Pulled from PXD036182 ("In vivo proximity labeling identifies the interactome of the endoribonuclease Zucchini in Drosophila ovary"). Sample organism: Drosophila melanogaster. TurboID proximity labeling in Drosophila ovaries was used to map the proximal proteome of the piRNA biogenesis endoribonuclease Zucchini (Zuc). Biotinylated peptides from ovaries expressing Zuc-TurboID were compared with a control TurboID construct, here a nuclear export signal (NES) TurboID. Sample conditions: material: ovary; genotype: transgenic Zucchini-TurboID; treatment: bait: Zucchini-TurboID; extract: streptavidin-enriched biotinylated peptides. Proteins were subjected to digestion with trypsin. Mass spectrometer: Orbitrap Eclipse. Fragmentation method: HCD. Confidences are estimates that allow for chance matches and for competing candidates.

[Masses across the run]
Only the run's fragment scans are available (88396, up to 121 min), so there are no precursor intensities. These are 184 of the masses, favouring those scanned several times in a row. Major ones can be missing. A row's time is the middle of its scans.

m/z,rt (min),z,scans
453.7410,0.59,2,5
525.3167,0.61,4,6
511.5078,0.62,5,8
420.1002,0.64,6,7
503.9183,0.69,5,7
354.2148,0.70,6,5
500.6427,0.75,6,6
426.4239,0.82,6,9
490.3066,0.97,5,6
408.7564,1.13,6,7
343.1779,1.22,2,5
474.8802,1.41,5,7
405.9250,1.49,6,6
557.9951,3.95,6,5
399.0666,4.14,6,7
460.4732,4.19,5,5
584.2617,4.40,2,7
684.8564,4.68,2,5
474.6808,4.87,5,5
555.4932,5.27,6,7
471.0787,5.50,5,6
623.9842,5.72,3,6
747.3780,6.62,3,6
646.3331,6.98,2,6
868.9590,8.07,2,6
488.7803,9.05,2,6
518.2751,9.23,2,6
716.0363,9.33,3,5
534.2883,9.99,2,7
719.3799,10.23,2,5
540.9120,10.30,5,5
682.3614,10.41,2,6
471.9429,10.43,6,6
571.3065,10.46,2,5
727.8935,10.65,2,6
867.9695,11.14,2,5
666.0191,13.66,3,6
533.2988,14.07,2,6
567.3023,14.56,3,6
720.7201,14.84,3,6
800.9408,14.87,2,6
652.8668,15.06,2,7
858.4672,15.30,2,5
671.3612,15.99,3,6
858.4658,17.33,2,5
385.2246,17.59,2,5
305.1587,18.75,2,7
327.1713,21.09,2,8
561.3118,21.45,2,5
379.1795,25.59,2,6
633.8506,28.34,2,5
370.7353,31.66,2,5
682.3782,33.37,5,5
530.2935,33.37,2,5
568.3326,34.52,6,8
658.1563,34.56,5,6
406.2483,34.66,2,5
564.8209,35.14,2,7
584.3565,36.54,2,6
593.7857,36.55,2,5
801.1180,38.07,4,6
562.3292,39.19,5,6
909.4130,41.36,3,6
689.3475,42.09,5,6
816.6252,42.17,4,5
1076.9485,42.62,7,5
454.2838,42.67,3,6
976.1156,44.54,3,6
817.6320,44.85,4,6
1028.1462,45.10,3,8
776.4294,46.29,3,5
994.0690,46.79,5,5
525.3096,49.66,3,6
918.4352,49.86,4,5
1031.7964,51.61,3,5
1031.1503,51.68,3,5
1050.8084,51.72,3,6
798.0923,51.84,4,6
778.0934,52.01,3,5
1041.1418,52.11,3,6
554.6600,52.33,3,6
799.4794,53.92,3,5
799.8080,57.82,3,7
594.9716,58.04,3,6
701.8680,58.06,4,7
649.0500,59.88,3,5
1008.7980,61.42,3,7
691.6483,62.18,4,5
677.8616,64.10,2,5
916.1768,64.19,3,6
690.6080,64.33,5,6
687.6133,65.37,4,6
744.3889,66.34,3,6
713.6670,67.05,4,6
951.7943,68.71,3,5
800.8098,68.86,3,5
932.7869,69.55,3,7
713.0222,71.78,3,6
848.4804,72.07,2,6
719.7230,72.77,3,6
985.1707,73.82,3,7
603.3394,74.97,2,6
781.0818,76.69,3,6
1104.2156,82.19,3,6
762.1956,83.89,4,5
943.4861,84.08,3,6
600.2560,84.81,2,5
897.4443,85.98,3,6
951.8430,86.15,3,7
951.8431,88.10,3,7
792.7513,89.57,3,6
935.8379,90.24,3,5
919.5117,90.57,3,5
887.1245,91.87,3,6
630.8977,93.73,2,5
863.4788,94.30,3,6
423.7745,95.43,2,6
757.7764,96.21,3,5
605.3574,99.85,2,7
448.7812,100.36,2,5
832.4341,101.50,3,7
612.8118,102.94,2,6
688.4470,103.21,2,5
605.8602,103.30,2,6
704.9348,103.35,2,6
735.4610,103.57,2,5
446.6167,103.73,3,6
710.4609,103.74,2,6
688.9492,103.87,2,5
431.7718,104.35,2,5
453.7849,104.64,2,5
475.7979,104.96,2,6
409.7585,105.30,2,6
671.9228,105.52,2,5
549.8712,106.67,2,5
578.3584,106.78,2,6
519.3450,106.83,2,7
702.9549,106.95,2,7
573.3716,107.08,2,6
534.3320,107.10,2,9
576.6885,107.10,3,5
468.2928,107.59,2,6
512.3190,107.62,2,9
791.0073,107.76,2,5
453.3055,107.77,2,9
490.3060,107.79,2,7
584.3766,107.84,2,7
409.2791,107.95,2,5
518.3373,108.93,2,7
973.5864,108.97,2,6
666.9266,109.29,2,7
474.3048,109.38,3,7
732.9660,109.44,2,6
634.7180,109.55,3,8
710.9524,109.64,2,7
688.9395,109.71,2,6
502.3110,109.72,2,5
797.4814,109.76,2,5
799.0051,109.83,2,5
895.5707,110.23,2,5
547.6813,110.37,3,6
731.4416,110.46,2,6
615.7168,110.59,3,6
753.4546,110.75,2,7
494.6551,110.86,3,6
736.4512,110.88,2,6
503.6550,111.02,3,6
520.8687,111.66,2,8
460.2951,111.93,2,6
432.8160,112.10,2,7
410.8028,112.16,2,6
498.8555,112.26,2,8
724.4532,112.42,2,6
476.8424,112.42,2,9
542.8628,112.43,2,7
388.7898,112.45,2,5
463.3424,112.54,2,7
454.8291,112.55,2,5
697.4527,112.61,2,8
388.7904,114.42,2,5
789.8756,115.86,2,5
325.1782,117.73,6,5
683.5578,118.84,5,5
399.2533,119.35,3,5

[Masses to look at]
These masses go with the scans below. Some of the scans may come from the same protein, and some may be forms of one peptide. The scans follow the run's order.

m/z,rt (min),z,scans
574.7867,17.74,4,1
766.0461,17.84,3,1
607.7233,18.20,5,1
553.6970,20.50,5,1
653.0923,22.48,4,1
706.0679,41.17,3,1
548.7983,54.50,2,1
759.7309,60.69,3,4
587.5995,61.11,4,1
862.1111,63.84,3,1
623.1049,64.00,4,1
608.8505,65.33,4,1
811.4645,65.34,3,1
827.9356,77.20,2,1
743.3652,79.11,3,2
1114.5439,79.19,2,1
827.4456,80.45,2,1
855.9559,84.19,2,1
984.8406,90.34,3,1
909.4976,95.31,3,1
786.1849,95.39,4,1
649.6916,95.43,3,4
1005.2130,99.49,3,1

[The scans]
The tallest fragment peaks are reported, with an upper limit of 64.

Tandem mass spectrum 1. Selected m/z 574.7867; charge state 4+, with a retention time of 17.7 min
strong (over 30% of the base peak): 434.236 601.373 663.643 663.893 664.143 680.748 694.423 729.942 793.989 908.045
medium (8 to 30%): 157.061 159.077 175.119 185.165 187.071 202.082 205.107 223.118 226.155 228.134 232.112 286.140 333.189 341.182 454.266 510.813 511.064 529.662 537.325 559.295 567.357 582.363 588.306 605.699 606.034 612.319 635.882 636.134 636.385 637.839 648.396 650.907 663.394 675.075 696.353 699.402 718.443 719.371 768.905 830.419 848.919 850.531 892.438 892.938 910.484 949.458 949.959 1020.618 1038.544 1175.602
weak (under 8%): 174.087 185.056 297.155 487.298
Fragment annotation: {"y1 +R": 175.119, "y5": 559.295, "y6 +H": 696.353, "y8 +TL": 910.484, "y9 +Q": 1038.544, "y10 +H": 1175.602, "y10^2": 588.306, "y11^2 +V": 637.839, "y12^2 +Y": 719.371, "y13^2 +V": 768.905, "y14^2 +C[Carbamidomethyl]": 848.919, "y15^2 +S": 892.438, "y16^2 +N": 949.458, "b2 +DA": 187.071, "b3 +V": 286.140, "a2": 159.077, "y15^2 iso1": 892.938, "y16^2 iso1": 949.959}
Potential peptides: {"DAVINSC[Carbamidomethyl]VYVHQTLHQANAR": 0.99}
From: Dynein heavy chain, cytoplasmic (Dhc64C, P37276)

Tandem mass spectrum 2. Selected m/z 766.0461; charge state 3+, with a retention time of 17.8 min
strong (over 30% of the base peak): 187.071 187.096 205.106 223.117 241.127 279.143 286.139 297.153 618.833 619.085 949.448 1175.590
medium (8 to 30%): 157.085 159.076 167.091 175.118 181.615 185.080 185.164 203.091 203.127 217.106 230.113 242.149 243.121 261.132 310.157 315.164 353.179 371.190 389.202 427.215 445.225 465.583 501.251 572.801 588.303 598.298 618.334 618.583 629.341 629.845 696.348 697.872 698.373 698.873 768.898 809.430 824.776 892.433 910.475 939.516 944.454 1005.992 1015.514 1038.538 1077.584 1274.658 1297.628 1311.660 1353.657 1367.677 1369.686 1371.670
The same neutral mass as scan 1, at another charge and at about the same time. Recurring here: that scan's y6, y8, y9, y10, y10^2, y13^2, y15^2 and y16^2.
Fragment annotation: {"y1 +R": 175.118, "y6": 696.348, "y7 +L": 809.430, "y8 +T": 910.475, "y9 +Q": 1038.538, "y10 +H": 1175.590, "y10^2": 588.303, "y11 +V": 1274.658, "y13^2 +VY": 768.898, "y15^2 +SC[Carbamidomethyl]": 892.433, "y16^2 +N": 949.448, "y17^2 +I": 1005.992, "b2 +DA": 187.071, "b3 +V": 286.139, "a2": 159.076, "int. INS-H2O": 297.153, "int. INS": 315.164}
Potential peptides: {"DAVINSC[Carbamidomethyl]VYVHQTLHQANAR": 0.99}
From: Dynein heavy chain, cytoplasmic (Dhc64C, P37276)

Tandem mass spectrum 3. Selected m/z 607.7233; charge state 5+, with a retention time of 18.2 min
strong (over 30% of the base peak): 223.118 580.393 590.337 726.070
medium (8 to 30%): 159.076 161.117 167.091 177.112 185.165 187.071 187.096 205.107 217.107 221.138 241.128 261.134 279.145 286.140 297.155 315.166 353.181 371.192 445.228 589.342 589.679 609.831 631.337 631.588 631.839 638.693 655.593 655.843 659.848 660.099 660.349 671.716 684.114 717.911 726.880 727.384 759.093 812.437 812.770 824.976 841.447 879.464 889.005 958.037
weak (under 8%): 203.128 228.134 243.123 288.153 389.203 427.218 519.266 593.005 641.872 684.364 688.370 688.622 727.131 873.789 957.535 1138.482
Compared with scan 1, this peptide measures about 738.46 Da heavier. Recurring here: scan 1's b2 and b3. Shifted by that mass, divided by the ion's charge: scan 1's y10^2 to 957.535 (y17^2 here).
Fragment annotation: {"y13^2": 717.911, "y15^2 +TL": 824.976, "y16^2 +Q": 889.005, "y16^3": 593.005, "y17^2 +H": 957.535, "y17^3": 638.693, "y18^3 +V": 671.716, "y19^3 +Y": 726.070, "y20^3 +V": 759.093, "y21^3 +C[Carbamidomethyl]": 812.437, "y22^3 +S": 841.447, "y23^3 +N": 879.464, "b2 +DA": 187.071, "b3 +V": 286.140, "a2": 159.076, "int. INS-H2O": 297.155, "int. INS": 315.166, "y21^3 iso1": 812.770, "y17^2 iso1": 958.037}
Potential peptides: {"DAVINSC[Carbamidomethyl]VYVHQTLHQANARLAKRGGR": 0.90}
From: Dynein heavy chain, cytoplasmic (Dhc64C, P37276)

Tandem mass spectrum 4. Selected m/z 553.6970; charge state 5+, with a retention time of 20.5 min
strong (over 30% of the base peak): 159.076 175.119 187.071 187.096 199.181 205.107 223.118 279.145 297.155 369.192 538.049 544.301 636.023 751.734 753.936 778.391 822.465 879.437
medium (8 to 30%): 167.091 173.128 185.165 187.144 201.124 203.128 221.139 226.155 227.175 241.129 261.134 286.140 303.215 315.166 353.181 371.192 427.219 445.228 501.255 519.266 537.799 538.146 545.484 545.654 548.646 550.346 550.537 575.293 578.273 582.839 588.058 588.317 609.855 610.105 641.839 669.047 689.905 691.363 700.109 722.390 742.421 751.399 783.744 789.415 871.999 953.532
Against scan 3, the neutral mass is about 270.13 Da lighter. Recurring here: that scan's b2 and b3. Moved by the same mass, divided by the ion's charge: that scan's y13^2 to 582.839 (y10^2 here), y15^2 to 689.905 (y12^2 here), y16^2 to 753.936 (y13^2 here), y17^2 to 822.465 (y14^2 here), y17^3 to 548.646 (y14^3 here).
Fragment annotation: {"y1 +R": 175.119, "y2 +K": 303.215, "y10^2": 582.839, "y12^2 +TL": 689.905, "y13^2 +Q": 753.936, "y14^2 +H": 822.465, "y14^3": 548.646, "y15^2 +V": 871.999, "y16^2 +Y": 953.532, "y16^3": 636.023, "y17^3 +V": 669.047, "y18^3 +C[Carbamidomethyl]": 722.390, "y19^3 +S": 751.399, "y20^3 +N": 789.415, "b2 +DA": 187.071, "b3 +V": 286.140, "a2": 159.076, "int. INS-H2O": 297.155, "int. INS": 315.166, "y19^3 iso1": 751.734}
Potential peptides: {"DAVINSC[Carbamidomethyl]VYVHQTLHQANARLAKR": 0.99}
From: Dynein heavy chain, cytoplasmic (Dhc64C, P37276)

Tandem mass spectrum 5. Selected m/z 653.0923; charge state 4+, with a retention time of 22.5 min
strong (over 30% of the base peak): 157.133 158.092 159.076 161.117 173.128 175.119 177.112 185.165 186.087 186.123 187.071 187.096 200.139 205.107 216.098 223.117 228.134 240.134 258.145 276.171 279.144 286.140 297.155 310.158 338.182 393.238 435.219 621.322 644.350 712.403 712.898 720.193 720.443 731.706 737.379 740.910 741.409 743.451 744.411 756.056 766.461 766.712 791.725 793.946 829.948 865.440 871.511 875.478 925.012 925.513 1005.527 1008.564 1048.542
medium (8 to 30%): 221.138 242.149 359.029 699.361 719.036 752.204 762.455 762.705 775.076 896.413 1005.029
Fragment annotation: {"y7": 743.451, "y8 +Q": 871.511, "y9 +H": 1008.564, "y13^2": 744.411, "y14^2 +V": 793.946, "y15^2 +Y": 875.478, "y16^2 +V": 925.012, "y17^2 +C[Carbamidomethyl]": 1005.029, "y18^2 +S": 1048.542, "y18^3": 699.361, "y19^3 +N": 737.379, "y20^3 +I": 775.076, "b2 +DA": 187.071, "b3 +V": 286.140, "y2-H2O": 200.139, "a2": 159.076, "a3": 258.145, "y16^2 iso1": 925.513, "y17^2 iso1": 1005.527}
Potential peptides: {"DAVINSC[Carbamidomethyl]VYVHQTLHQANARLAK selected as M+1": 0.99}
From: Dynein heavy chain, cytoplasmic (Dhc64C, P37276)

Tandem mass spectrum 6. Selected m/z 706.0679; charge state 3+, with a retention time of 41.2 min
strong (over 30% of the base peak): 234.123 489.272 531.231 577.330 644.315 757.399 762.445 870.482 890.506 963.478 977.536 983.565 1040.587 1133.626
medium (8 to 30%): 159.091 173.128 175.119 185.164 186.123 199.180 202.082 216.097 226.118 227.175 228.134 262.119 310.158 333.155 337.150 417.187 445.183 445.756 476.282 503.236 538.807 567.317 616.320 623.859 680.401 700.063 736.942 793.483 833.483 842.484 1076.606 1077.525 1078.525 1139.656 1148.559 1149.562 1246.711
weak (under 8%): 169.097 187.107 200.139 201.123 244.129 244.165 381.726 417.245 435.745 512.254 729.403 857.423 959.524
Fragment annotation: {"y1 +R": 175.119, "y4 +TLS": 476.282, "y5 +T": 577.330, "y7 +GK": 762.445, "y7^2": 381.726, "y8 +A": 833.483, "y8^2": 417.245, "y9 +G": 890.506, "y9^2": 445.756, "y10 +S": 977.536, "y10^2": 489.272, "y11 +V": 1076.606, "y11^2": 538.807, "y12 +G": 1133.626, "y12^2": 567.317, "y13 +I": 1246.711, "y13^2": 623.859, "y14^2 +L": 680.401, "y15^2 +L": 736.942, "y16^2 +L": 793.483, "b3 +[Gln->pyro-Glu]-QPQ": 337.150, "b5 +GH": 531.231, "b6 +L": 644.315, "b7 +L": 757.399, "b8 +L": 870.482, "b8^2": 435.745, "b9 +I": 983.565, "b10 +G": 1040.587, "b11 +V": 1139.656, "y10-H2O": 959.524, "a5": 503.236, "a6": 616.320, "a7": 729.403, "a8": 842.484, "precursor-H2O^3": 700.063, "int. VS-H2O": 169.097, "int. LS-CO": 173.128, "int. GK": 186.123, "int. VS": 187.107, "int. LL-CO": 199.180, "int. LS": 201.123, "int. SGA": 216.097, "int. PQ": 226.118, "int. LL": 227.175, "int. GVS": 244.129}
Potential peptides: {"[Gln->pyro-Glu]-QPQGHLLLIGVSGAGKTTLSR": 0.99}
From: Dynein heavy chain, cytoplasmic (Dhc64C, P37276)

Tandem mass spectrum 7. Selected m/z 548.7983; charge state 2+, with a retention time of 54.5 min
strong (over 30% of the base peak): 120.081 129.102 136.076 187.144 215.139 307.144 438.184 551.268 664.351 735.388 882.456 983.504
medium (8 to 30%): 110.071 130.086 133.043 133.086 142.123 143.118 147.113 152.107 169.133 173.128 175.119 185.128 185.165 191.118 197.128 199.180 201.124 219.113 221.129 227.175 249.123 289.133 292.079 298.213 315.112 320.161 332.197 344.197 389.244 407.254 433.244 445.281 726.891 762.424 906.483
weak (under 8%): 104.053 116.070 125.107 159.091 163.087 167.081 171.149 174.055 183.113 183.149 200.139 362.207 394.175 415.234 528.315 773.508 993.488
Fragment annotation: {"y1 +K": 147.113, "y2 +C[Carbamidomethyl]": 307.144, "y3 +M": 438.184, "y4 +L": 551.268, "y5 +L": 664.351, "y6 +A": 735.388, "y7 +F": 882.456, "y8 +T": 983.504, "b2 +LT": 215.139, "b3 +F": 362.207, "b4 +A": 433.244, "y1-H2O": 129.102, "y1-NH3": 130.086, "y2-H2O": 289.133, "b2-H2O": 197.128, "b3-H2O": 344.197, "b4-H2O": 415.234, "b5-H2O": 528.315, "a2": 187.144, "int. AL": 185.128, "int. FA-CO": 191.118, "int. LL-CO": 199.180, "int. FA": 219.113, "int. TF-CO": 221.129, "int. LL": 227.175, "int. TF": 249.123, "int. MC[Carbamidomethyl]": 292.079, "int. ALL": 298.213, "int. TFA": 320.161, "int. FAL": 332.197, "int. FALL": 445.281, "immonium M": 104.053, "immonium F": 120.081, "immonium C(cam)": 133.043}
Potential peptides: {"LTFALLMC[Carbamidomethyl]K": 0.99}
From: Dynein heavy chain, cytoplasmic (Dhc64C, P37276)

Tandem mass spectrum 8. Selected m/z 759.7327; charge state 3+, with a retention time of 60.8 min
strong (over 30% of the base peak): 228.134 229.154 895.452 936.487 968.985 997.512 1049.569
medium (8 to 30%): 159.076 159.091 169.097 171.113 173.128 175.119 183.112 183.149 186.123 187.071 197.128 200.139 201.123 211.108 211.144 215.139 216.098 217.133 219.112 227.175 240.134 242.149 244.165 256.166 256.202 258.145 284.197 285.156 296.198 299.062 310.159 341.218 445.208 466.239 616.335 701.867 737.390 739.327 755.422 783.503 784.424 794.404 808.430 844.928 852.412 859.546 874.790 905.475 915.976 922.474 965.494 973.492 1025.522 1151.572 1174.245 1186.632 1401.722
Fragment annotation: {"y1 +R": 175.119, "y3 +QY": 466.239, "y6 +ASI": 737.390, "y7 +A": 808.430, "y8 +Q": 936.487, "y9 +L": 1049.569, "y10 +H": 1186.632, "y12 +SQ": 1401.722, "y13^2 +W": 794.404, "y14^2 +T": 844.928, "y15^2 +T": 895.452, "y16^2 +F": 968.985, "y17^2 +L": 1025.522, "b2 +LN": 228.134, "b3 +L": 341.218, "b2-NH3": 211.108, "a2": 200.139, "immonium W": 159.091}
Potential peptides: {"LNLFTTWSQHLQAASIQYR": 0.99}
From: Dynein heavy chain, cytoplasmic (Dhc64C, P37276)

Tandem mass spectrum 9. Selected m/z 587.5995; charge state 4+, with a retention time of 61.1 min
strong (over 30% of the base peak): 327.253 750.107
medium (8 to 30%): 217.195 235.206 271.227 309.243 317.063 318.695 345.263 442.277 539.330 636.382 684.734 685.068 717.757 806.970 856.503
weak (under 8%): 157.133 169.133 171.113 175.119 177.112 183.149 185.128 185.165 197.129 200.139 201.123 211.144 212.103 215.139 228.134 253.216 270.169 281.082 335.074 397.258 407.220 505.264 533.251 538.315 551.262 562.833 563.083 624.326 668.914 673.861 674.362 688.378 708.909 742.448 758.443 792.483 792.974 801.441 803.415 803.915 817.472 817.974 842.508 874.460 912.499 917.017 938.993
Fragment annotation: {"y1 +R": 175.119, "y4 +PGI": 442.277, "y5 +P": 539.330, "y5^2": 270.169, "y6 +P": 636.382, "y6^2": 318.695, "y8 +FE": 912.499, "y18^3": 684.734, "y19^3 +V": 717.757, "y20^3 +P": 750.107, "y20^4": 562.833, "b2 +VP": 197.129, "b11^3": 397.258, "b12^2 +F": 668.914, "b15^2 +VFE": 856.503, "a2": 169.133, "y20^4 iso1": 563.083, "y18^3 iso1": 685.068}
Potential peptides: {"VPVNLLRAGRIFVFEPPPGIR": 0.99}
From: Dynein heavy chain, cytoplasmic (Dhc64C, P37276)

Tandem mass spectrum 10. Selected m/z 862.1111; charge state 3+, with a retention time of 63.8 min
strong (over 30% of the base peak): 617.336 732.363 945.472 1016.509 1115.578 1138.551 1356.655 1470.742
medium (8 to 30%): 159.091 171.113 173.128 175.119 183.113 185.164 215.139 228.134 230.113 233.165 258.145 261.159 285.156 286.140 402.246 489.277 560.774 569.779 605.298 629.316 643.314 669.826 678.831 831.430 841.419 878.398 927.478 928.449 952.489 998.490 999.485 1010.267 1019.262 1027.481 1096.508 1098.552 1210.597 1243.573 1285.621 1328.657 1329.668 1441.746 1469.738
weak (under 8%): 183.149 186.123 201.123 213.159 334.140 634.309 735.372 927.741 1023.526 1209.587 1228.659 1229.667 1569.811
Fragment annotation: {"y1 +R": 175.119, "y4 +GGL": 402.246, "y5 +S": 489.277, "y7 +GA": 617.336, "y8 +D": 732.363, "y9 +V": 831.430, "y10 +N": 945.472, "y11 +A": 1016.509, "y12 +V": 1115.578, "y13 +L": 1228.659, "y20^2": 998.490, "b2 +LF": 261.159, "b8": 952.489, "b9 +A": 1023.526, "b10 +D": 1138.551, "b10^2": 569.779, "b11 +F": 1285.621, "b11^2": 643.314, "b12 +A": 1356.655, "b12^2": 678.831, "b13 +L": 1469.738, "b13^2": 735.372, "y10-NH3": 928.449, "y11-NH3": 999.485, "y12-NH3": 1098.552, "b10-H2O^2": 560.774, "b11-H2O^2": 634.309, "b12-H2O^2": 669.826, "a2": 233.165, "a12": 1328.657, "a13": 1441.746, "int. VA": 171.113, "int. LV-CO": 185.164, "int. LV": 213.159, "int. GGL": 228.134, "int. VAN": 285.156, "int. ADF": 334.140, "y13 iso1": 1229.667, "a12 iso1": 1329.668, "b13 iso1": 1470.742}
Potential peptides: {"LFTARSFEADFALVANVDGASGGLR": 0.99}
From: Dynein heavy chain, cytoplasmic (Dhc64C, P37276)

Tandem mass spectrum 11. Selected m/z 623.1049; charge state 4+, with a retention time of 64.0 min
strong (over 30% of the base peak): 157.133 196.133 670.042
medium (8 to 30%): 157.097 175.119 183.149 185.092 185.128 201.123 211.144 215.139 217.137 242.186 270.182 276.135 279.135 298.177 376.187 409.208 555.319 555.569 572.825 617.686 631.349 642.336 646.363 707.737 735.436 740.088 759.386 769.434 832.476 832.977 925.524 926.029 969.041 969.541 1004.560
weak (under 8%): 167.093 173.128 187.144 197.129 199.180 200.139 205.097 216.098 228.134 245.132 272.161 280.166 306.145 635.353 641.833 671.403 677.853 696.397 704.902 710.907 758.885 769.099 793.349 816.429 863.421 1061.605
Fragment annotation: {"y1 +R": 175.119, "y11^2": 671.403, "y12^2 +Q": 735.436, "y13^2 +H[Carbamidomethyl]": 832.476, "y13^3": 555.319, "y15^2 +SV": 925.524, "y16^2 +S": 969.041, "y16^3": 646.363, "y17^2 +A": 1004.560, "y17^3": 670.042, "y18^3 +I": 707.737, "y19^3 +P": 740.088, "y20^3 +S": 769.099, "b2 +AL": 185.128, "b3 +S": 272.161, "b12^2": 631.349, "a2": 157.133, "int. LSP-H2O": 280.166, "int. LSP": 298.177, "y20^3 iso1": 769.434, "y13^2 iso1": 832.977, "y15^2 iso1": 926.029, "y16^2 iso1": 969.541}
Potential peptides: {"ALSPIASSVH[Carbamidomethyl]QLLLIQAFRPDR": 0.75, "something else": 0.25}
From: Dynein heavy chain, cytoplasmic (Dhc64C, P37276), if the peptide is right

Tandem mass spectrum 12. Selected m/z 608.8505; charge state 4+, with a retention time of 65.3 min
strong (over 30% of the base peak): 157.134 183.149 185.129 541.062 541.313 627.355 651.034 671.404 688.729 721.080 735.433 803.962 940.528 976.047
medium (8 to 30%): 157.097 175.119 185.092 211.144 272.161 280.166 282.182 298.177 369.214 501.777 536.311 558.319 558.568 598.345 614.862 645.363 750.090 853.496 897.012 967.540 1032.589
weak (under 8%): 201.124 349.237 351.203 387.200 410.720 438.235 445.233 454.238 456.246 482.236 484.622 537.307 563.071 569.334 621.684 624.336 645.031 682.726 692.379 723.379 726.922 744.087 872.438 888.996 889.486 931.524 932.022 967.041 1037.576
Fragment annotation: {"y1 +R": 175.119, "y3 +PD": 387.200, "y7^2": 445.233, "y8^2 +I": 501.777, "y9^2 +L": 558.319, "y10^2 +L": 614.862, "y11^2 +L": 671.404, "y12^2 +Q": 735.433, "y13^2 +H": 803.962, "y13^3": 536.311, "y14^2 +V": 853.496, "y14^3": 569.334, "y15^2 +S": 897.012, "y15^3": 598.345, "y16^2 +S": 940.528, "y16^3": 627.355, "y17^2 +A": 976.047, "y17^3": 651.034, "y18^2 +I": 1032.589, "y18^3": 688.729, "y19^3 +P": 721.080, "y19^4": 541.062, "y20^3 +S": 750.090, "b2 +AL": 185.129, "b3 +S": 272.161, "b4 +P": 369.214, "y7-NH3": 872.438, "y12-NH3^2": 726.922, "y16-H2O^2": 931.524, "y16-NH3^2": 932.022, "y17-H2O^2": 967.041, "y17-NH3^2": 967.540, "b4-H2O": 351.203, "a2": 157.134, "int. SP-CO": 157.097, "int. PI-CO": 183.149, "int. SP": 185.092, "int. LS": 201.124, "int. PI": 211.144, "int. LSP-H2O": 280.166, "int. PIA": 282.182, "int. LSP": 298.177, "int. PIASS": 456.246, "y19^4 iso1": 541.313}
Potential peptides: {"ALSPIASSVHQLLLIQAFRPDR": 0.99}
From: Dynein heavy chain, cytoplasmic (Dhc64C, P37276)

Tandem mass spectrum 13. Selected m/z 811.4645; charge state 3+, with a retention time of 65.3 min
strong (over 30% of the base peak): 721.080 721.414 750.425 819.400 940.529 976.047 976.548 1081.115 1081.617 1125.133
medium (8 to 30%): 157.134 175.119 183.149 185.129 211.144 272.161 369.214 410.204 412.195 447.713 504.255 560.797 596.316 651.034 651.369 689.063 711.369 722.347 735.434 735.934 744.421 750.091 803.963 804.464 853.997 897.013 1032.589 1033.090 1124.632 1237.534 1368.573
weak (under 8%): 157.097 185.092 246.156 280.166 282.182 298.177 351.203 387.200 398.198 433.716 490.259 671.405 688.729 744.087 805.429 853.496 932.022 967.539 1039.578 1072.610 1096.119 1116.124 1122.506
The same neutral mass as scan 12, at another charge and at about the same time. Recurring here: scan 12's y13^2, y14^2, y15^2, y16^2, y17^2, y18^2, y19^3 and y20^3.
Fragment annotation: {"y1 +R": 175.119, "y3 +PD": 387.200, "y11^2": 671.405, "y12^2 +Q": 735.434, "y13^2 +H": 803.963, "y14^2 +V": 853.496, "y15^2 +S": 897.013, "y16^2 +S": 940.529, "y17^2 +A": 976.047, "y18^2 +I": 1032.589, "y19^2 +P": 1081.115, "y19^3": 721.080, "y20^2 +S": 1124.632, "y20^3": 750.091, "b2 +AL": 185.129, "b3 +S": 272.161, "b4 +P": 369.214, "y16-NH3^2": 932.022, "y17-NH3^2": 967.539, "y19-NH3^2": 1072.610, "y20-NH3^2": 1116.124, "b4-H2O": 351.203, "a2": 157.134, "int. LSP-H2O": 280.166, "int. PIA": 282.182, "int. LSP": 298.177, "y19^3 iso1": 721.414, "y12^2 iso1": 735.934, "y20^3 iso1": 750.425, "y13^2 iso1": 804.464, "y14^2 iso1": 853.997, "y17^2 iso1": 976.548, "y18^2 iso1": 1033.090, "y19^2 iso1": 1081.617, "y20^2 iso1": 1125.133}
Potential peptides: {"ALSPIASSVHQLLLIQAFRPDR": 0.99}
From: Dynein heavy chain, cytoplasmic (Dhc64C, P37276)
Probably mixed in: NGQTREHALLAFTLGVKQLIVGVNKMDSSEPPYSEAR, charge 5, m/z 812.03; its peaks: y2 246.156, y6 722.347, y7 819.400, y10 1122.506, y11 1237.534, y12 1368.573

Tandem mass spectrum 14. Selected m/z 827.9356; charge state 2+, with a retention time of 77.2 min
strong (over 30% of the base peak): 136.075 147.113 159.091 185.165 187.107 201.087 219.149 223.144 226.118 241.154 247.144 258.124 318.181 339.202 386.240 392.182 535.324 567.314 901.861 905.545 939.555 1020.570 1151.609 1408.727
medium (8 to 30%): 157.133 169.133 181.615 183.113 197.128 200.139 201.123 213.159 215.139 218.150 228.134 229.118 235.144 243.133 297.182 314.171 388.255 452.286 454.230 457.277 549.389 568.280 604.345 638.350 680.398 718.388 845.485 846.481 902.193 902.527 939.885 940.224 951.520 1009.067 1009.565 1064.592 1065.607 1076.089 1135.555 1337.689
Fragment annotation: {"y1 +K": 147.113, "y3 +QI": 388.255, "y4 +F": 535.324, "y8": 905.545, "y9 +N[Deamidated]": 1020.570, "y10 +M": 1151.609, "y11 +W": 1337.689, "y12 +A": 1408.727, "b2 +FV": 247.144, "b3 +A": 318.181, "a2": 219.149, "immonium W": 159.091}
Potential peptides: {"FVAWMN[Deamidated]GLSIFQIK": 0.99}
From: Dynein heavy chain, cytoplasmic (Dhc64C, P37276)

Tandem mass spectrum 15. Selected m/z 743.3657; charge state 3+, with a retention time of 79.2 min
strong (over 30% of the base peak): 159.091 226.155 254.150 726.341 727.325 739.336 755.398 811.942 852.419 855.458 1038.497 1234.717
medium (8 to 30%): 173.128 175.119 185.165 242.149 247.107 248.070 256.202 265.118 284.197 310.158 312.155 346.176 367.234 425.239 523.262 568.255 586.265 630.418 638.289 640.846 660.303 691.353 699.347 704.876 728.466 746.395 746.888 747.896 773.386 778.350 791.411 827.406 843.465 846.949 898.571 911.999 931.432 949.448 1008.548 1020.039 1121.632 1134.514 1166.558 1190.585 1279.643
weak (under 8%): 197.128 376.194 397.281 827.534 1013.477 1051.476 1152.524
Fragment annotation: {"y1 +R": 175.119, "y3 +SN": 376.194, "y4 +F": 523.262, "y5 +D": 638.289, "y6 +T": 739.336, "y7 +I": 852.419, "y8 +W": 1038.497, "y9 +Q": 1166.558, "y10 +I": 1279.643, "b2 +YT": 265.118, "b9": 949.448, "b11 +IQ": 1190.585, "b2-H2O": 247.107, "b3-H2O": 346.176, "b9-H2O": 931.432, "int. PAGC[Carbamidomethyl]TV": 586.265, "immonium W": 159.091}
Potential peptides: {"YTVPAGC[Carbamidomethyl]TVIQWITDFSNR": 0.99}
From: Dynein heavy chain, cytoplasmic (Dhc64C, P37276)

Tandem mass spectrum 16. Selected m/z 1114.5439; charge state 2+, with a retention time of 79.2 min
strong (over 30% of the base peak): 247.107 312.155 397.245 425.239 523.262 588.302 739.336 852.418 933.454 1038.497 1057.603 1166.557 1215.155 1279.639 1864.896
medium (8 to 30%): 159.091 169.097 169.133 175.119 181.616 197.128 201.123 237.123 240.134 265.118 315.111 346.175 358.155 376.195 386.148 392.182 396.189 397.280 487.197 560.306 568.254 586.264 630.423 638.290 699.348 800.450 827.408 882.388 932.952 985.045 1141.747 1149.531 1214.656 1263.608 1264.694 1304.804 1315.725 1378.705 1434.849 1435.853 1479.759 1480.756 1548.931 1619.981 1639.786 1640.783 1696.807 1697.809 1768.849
The same neutral mass as scan 15, in a different charge state and at about the same time. Shared peaks include scan 15's y3, y4, y5, y6, y7, y8, y9 and y10.
Fragment annotation: {"y1 +R": 175.119, "y3 +SN": 376.195, "y4 +F": 523.262, "y5 +D": 638.290, "y6 +T": 739.336, "y7 +I": 852.418, "y8 +W": 1038.497, "y9 +Q": 1166.557, "y10 +I": 1279.639, "y11 +V": 1378.705, "y12 +T": 1479.759, "y13 +C[Carbamidomethyl]": 1639.786, "y14 +G": 1696.807, "y16 +PA": 1864.896, "y16^2": 932.952, "b2 +YT": 265.118, "y9-NH3": 1149.531, "b2-H2O": 247.107, "b3-H2O": 346.175, "a2": 237.123, "int. PA": 169.097, "int. VP-CO": 169.133, "int. VP": 197.128, "int. TV": 201.123, "int. PAGC[Carbamidomethyl]": 386.148, "int. PAGC[Carbamidomethyl]T": 487.197, "int. PAGC[Carbamidomethyl]TV": 586.264, "immonium W": 159.091, "y16^2 iso1": 933.454, "y12 iso1": 1480.756, "y13 iso1": 1640.783, "y14 iso1": 1697.809}
Potential peptides: {"YTVPAGC[Carbamidomethyl]TVIQWITDFSNR": 0.99}
From: Dynein heavy chain, cytoplasmic (Dhc64C, P37276)

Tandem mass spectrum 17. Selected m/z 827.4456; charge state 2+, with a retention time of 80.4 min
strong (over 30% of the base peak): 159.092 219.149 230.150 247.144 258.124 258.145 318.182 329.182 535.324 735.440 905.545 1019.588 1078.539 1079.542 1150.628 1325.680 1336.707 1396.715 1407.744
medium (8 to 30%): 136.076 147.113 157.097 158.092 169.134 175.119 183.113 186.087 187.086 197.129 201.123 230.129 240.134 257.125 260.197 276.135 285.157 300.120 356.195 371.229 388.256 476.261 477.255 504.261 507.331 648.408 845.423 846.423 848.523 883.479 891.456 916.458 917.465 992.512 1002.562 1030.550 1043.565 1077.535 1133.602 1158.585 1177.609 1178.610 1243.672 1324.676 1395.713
Relative to scan 14, this peptide measures about 0.98 Da lighter. Recurring here: scan 14's b2, b3, y1, y3, y4 and y8. Shifted by that mass: scan 14's y9 to 1019.588, y10 to 1150.628, y11 to 1336.707, y12 to 1407.744.
Fragment annotation: {"y1 +K": 147.113, "y2 +I": 260.197, "y3 +Q": 388.256, "y4 +F": 535.324, "y5 +I": 648.408, "y6 +S": 735.440, "y7 +L": 848.523, "y8 +G": 905.545, "y9 +N": 1019.588, "y10 +M": 1150.628, "y11 +W": 1336.707, "y12 +A": 1407.744, "b2 +FV": 247.144, "b3 +A": 318.182, "b4 +W": 504.261, "y3-NH3": 371.229, "y9-NH3": 1002.562, "y10-NH3": 1133.602, "a2": 219.149, "int. LS-H2O": 183.113, "int. LS": 201.123, "int. AW-CO": 230.129, "int. GLS-H2O": 240.134, "int. AW": 258.124, "int. GLS": 258.145, "int. FQ": 276.135, "int. NGL": 285.157, "immonium W": 159.092}
Potential peptides: {"FVAWMNGLSIFQIK": 0.99}
From: Dynein heavy chain, cytoplasmic (Dhc64C, P37276)

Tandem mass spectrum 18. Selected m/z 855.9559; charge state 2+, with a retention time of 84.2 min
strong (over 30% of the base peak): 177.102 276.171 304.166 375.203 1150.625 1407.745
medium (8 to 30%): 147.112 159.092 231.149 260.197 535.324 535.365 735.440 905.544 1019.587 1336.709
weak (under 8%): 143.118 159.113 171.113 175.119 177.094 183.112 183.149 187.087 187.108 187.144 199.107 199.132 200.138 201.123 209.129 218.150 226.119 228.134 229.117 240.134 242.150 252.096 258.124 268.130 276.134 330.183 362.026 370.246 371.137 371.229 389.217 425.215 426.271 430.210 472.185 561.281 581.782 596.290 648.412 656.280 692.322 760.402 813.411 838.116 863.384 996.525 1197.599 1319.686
Relative to scan 17, the neutral mass is about 57.02 Da heavier. The peaks in common include that scan's y4, y5, y6, y8, y9, y10, y11 and y12. Moved by the same mass: that scan's b2 to 304.166, b3 to 375.203, b4 to 561.281.
Fragment annotation: {"y1 +K": 147.112, "y2 +I": 260.197, "y4 +FQ": 535.324, "y5 +I": 648.412, "y6 +S": 735.440, "y8 +GL": 905.544, "y9 +N": 1019.587, "y10 +M": 1150.625, "y11 +W": 1336.709, "y12 +A": 1407.745, "b2 +[Carbamidomethyl]-FV": 304.166, "b3 +A": 375.203, "b4 +W": 561.281, "b5 +M": 692.322, "b7 +NG": 863.384, "y3-H2O": 370.246, "y3-NH3": 371.229, "y11-NH3": 1319.686, "a1": 177.102, "a2": 276.171, "int. VA-CO": 143.118, "int. VA": 171.113, "int. LS-H2O": 183.112, "int. LS": 201.123, "int. QI": 242.150, "int. AW": 258.124, "int. FQ": 276.134, "int. IFQ": 389.217, "immonium W": 159.092}
Potential peptides: {"[Carbamidomethyl]-FVAWMNGLSIFQIK": 0.75, "something else": 0.25}
From: Dynein heavy chain, cytoplasmic (Dhc64C, P37276), if the peptide is right

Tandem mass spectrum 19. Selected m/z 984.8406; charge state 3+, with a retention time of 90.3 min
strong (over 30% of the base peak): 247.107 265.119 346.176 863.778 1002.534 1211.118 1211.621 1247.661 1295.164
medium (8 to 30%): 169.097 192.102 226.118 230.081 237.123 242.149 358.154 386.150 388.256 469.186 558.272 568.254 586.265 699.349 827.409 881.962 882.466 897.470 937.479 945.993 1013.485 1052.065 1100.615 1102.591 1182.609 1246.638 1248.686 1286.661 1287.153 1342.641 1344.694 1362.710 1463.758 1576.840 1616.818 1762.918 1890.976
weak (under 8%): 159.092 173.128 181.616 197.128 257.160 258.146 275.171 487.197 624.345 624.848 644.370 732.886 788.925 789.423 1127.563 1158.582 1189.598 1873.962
Relative to scan 15, the neutral mass is about 724.42 Da heavier. Shared peaks include scan 15's b2. Shifted by that mass: scan 15's y3 to 1100.615 (y9 here), y5 to 1362.710 (y11 here), y6 to 1463.758 (y12 here), y7 to 1576.840 (y13 here), y8 to 1762.918 (y14 here).
Fragment annotation: {"y2 +QK": 275.171, "y3 +L": 388.256, "y5 +QQ": 644.370, "y9": 1100.615, "y10^2 +F": 624.345, "y11 +D": 1362.710, "y12 +T": 1463.758, "y13 +I": 1576.840, "y13^2": 788.925, "y14 +W": 1762.918, "y14^2": 881.962, "y15 +Q": 1890.976, "y15^2": 945.993, "y16^2 +I": 1002.534, "y17^2 +V": 1052.065, "y18^2 +T": 1102.591, "y19^2 +C[Carbamidomethyl]": 1182.609, "y20^2 +G": 1211.118, "y21^2 +A": 1246.638, "y22^2 +P": 1295.164, "y22^3": 863.778, "y23^2 +V": 1344.694, "b2 +YT": 265.119, "y2-H2O": 257.160, "y2-NH3": 258.146, "y15-NH3": 1873.962, "y15-NH3^2": 937.479, "y22-NH3^2": 1286.661, "b2-H2O": 247.107, "b3-H2O": 346.176, "a2": 237.123, "int. PA": 169.097, "int. VP": 197.128, "int. PAG": 226.118, "int. IQ": 242.149, "int. PAGC[Carbamidomethyl]": 386.150, "int. PAGC[Carbamidomethyl]T": 487.197, "int. PAGC[Carbamidomethyl]TV": 586.265, "immonium W": 159.092, "y10^2 iso1": 624.848, "y13^2 iso1": 789.423, "y14^2 iso1": 882.466, "y20^2 iso1": 1211.621, "y22-NH3^2 iso1": 1287.153}
Potential peptides: {"YTVPAGC[Carbamidomethyl]TVIQWITDFSNRVQQLQK": 0.99}
From: Dynein heavy chain, cytoplasmic (Dhc64C, P37276)

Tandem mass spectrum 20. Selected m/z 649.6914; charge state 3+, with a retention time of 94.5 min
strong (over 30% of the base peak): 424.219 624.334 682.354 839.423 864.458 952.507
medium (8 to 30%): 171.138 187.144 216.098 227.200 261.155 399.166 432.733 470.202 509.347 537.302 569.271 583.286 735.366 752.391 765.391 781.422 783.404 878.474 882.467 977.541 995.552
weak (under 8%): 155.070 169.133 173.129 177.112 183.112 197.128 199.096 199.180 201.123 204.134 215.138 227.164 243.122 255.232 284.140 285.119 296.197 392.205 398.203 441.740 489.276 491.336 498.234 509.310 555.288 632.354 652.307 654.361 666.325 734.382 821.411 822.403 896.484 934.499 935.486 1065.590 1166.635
Fragment annotation: {"y2 +GK": 204.134, "y3 +G": 261.155, "y4 +Y": 424.219, "y5 +I": 537.302, "y6 +S": 624.334, "y7 +Q": 752.391, "y8 +S": 839.423, "y9 +L": 952.507, "y10 +L": 1065.590, "y11 +T": 1166.635, "b2 +VP": 197.128, "b4 +WD": 498.234, "b5 +A": 569.271, "b6 +L": 682.354, "b7 +V": 781.422, "b8 +T": 882.467, "b9 +L": 995.552, "y7-H2O": 734.382, "y7-NH3": 735.366, "y8-H2O": 821.411, "y8-NH3": 822.403, "y9-H2O": 934.499, "y9-NH3": 935.486, "b8-H2O": 864.458, "b9-H2O": 977.541, "a2": 169.133, "a6": 654.361, "int. VT-CO": 173.129, "int. VT-H2O": 183.112, "int. TL-CO": 187.144, "int. VT": 201.123, "int. TL": 215.138, "int. SQ": 216.098, "int. PW": 284.140, "int. PWD": 399.166, "int. PWDA": 470.202, "int. PWDAL": 583.286}
Potential peptides: {"VPWDALVTLLSQSIYGGK": 0.99}
From: Dynein heavy chain, cytoplasmic (Dhc64C, P37276)

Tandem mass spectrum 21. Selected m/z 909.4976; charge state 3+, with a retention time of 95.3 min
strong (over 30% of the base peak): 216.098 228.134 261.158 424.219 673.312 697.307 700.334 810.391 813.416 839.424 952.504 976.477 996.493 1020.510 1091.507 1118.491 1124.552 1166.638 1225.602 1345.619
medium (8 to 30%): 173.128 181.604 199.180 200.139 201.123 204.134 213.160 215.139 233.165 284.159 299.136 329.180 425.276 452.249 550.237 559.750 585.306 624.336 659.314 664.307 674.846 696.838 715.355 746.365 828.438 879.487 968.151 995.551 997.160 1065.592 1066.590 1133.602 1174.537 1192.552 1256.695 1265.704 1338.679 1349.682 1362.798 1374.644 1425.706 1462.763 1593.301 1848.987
Relative to scan 20, the neutral mass is about 779.42 Da heavier. The peaks in common include scan 20's y2, y3, y4, y6, y8, y9, y10 and y11.
Fragment annotation: {"y2 +GK": 204.134, "y3 +G": 261.158, "y4 +Y": 424.219, "y6 +SI": 624.336, "y8 +SQ": 839.424, "y9 +L": 952.504, "y10 +L": 1065.592, "y11 +T": 1166.638, "y12 +V": 1265.704, "b2 +TN": 216.098, "b3 +L": 329.180, "b8": 879.487, "b12^2": 674.846, "int. PPEK": 452.249, "y10 iso1": 1066.590}
Potential peptides: {"TNLPPEKVPWDALVTLLSQSIYGGK": 0.99}
From: Dynein heavy chain, cytoplasmic (Dhc64C, P37276)

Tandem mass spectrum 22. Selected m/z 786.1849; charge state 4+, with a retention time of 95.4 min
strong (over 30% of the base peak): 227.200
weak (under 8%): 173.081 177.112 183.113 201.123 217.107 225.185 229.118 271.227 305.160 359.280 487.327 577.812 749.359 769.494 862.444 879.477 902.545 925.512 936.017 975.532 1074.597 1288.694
Fragment annotation: {"y6": 749.359, "y7 +I": 862.444, "y8 +L": 975.532, "y9 +V": 1074.597, "y11 +DV": 1288.694, "y15^2": 879.477, "y16^2 +I": 936.017, "b2 +EV": 229.118, "b9-H2O": 925.512, "b11-H2O^2": 577.812, "a2": 201.123}
Potential peptides: {"EVTSGSRLLQTVILDLQDVVLIC[Carbamidomethyl]QGEKK": 0.90}
From: Dynein heavy chain, cytoplasmic (Dhc64C, P37276)

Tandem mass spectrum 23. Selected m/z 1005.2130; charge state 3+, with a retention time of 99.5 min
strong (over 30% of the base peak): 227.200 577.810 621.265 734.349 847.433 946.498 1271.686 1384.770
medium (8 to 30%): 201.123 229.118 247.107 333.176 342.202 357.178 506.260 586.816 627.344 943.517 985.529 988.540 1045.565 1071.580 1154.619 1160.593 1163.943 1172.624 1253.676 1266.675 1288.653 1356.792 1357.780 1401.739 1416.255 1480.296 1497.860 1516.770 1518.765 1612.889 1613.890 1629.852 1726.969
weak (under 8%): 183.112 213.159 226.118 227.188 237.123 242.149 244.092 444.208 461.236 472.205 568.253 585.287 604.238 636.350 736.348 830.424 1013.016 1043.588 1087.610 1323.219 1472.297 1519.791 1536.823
Compared with scan 22, the neutral mass is about 128.09 Da lighter. The peaks in common include that scan's b2. Shifted by that mass: that scan's y6 to 621.265 (y5 here), y7 to 734.349 (y6 here), y8 to 847.433 (y7 here), y9 to 946.498 (y8 here), y11 to 1160.593 (y10 here).
Fragment annotation: {"y3 +GEK": 333.176, "y4 +Q": 461.236, "y5 +C[Carbamidomethyl]": 621.265, "y6 +I": 734.349, "y7 +L": 847.433, "y8 +V": 946.498, "y9 +V": 1045.565, "y10 +D": 1160.593, "y11 +Q": 1288.653, "y12 +L": 1401.739, "y13 +D": 1516.770, "y14 +L": 1629.852, "b2 +EV": 229.118, "b9": 943.517, "b10 +Q": 1071.580, "b11 +T": 1172.624, "b11^2": 586.816, "b12 +V": 1271.686, "b12^2": 636.350, "b13 +I": 1384.770, "b14 +L": 1497.860, "b15 +D": 1612.889, "y4-NH3": 444.208, "y5-NH3": 604.238, "b11-H2O": 1154.619, "b11-H2O^2": 577.810, "b12-H2O": 1253.676, "b12-H2O^2": 627.344, "a2": 201.123, "a10": 1043.588, "int. VI": 213.159, "int. LQ": 242.149, "int. QD": 244.092, "int. ILD": 342.202, "int. DLQ": 357.178, "int. DLQD": 472.205, "b15 iso1": 1613.890}
Potential peptides: {"EVTSGSRLLQTVILDLQDVVLIC[Carbamidomethyl]QGEK": 0.99}
From: Dynein heavy chain, cytoplasmic (Dhc64C, P37276)

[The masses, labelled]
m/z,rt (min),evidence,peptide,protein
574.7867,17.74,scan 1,DAVINSC[Carbamidomethyl]VYVHQTLHQANAR,Dhc64C
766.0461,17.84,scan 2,DAVINSC[Carbamidomethyl]VYVHQTLHQANAR,Dhc64C
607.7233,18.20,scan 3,DAVINSC[Carbamidomethyl]VYVHQTLHQANARLAKRGGR,Dhc64C
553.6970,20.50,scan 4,DAVINSC[Carbamidomethyl]VYVHQTLHQANARLAKR,Dhc64C
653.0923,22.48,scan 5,DAVINSC[Carbamidomethyl]VYVHQTLHQANARLAK selected as M+1,Dhc64C
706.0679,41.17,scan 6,[Gln->pyro-Glu]-QPQGHLLLIGVSGAGKTTLSR,Dhc64C
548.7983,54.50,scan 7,LTFALLMC[Carbamidomethyl]K,Dhc64C
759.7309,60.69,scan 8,LNLFTTWSQHLQAASIQYR,Dhc64C
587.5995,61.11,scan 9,VPVNLLRAGRIFVFEPPPGIR,Dhc64C
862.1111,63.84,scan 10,LFTARSFEADFALVANVDGASGGLR,Dhc64C
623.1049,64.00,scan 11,ALSPIASSVH[Carbamidomethyl]QLLLIQAFRPDR (uncertain),"Dhc64C, if the peptide is right"
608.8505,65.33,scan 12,ALSPIASSVHQLLLIQAFRPDR,Dhc64C
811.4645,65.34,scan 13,ALSPIASSVHQLLLIQAFRPDR,Dhc64C
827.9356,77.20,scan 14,FVAWMN[Deamidated]GLSIFQIK,Dhc64C
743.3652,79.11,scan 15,YTVPAGC[Carbamidomethyl]TVIQWITDFSNR,Dhc64C
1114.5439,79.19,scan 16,YTVPAGC[Carbamidomethyl]TVIQWITDFSNR,Dhc64C
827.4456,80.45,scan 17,FVAWMNGLSIFQIK,Dhc64C
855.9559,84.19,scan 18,[Carbamidomethyl]-FVAWMNGLSIFQIK (uncertain),"Dhc64C, if the peptide is right"
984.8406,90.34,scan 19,YTVPAGC[Carbamidomethyl]TVIQWITDFSNRVQQLQK,Dhc64C
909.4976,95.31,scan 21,TNLPPEKVPWDALVTLLSQSIYGGK,Dhc64C
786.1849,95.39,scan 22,EVTSGSRLLQTVILDLQDVVLIC[Carbamidomethyl]QGEKK,Dhc64C
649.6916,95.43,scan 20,VPWDALVTLLSQSIYGGK,Dhc64C
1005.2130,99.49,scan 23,EVTSGSRLLQTVILDLQDVVLIC[Carbamidomethyl]QGEK,Dhc64C

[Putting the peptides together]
- Scans 1, 2, 3, 4, 5, 6, 7, 8, 9, 10, 12, 13, 14, 15, 16, 17, 19, 20, 21, 22 and 23: 17 peptides of Dynein heavy chain, cytoplasmic (Dhc64C, P37276). These scans cover residues 2913-2947, 3126-3152, 3512-3530, 3867-3875, 3963-3984, 4118-4138, 4215-4239, 4256-4280, 4406-4433 and 4457-4481 of its 4639 residues. Scans 11 and 18 may belong here too.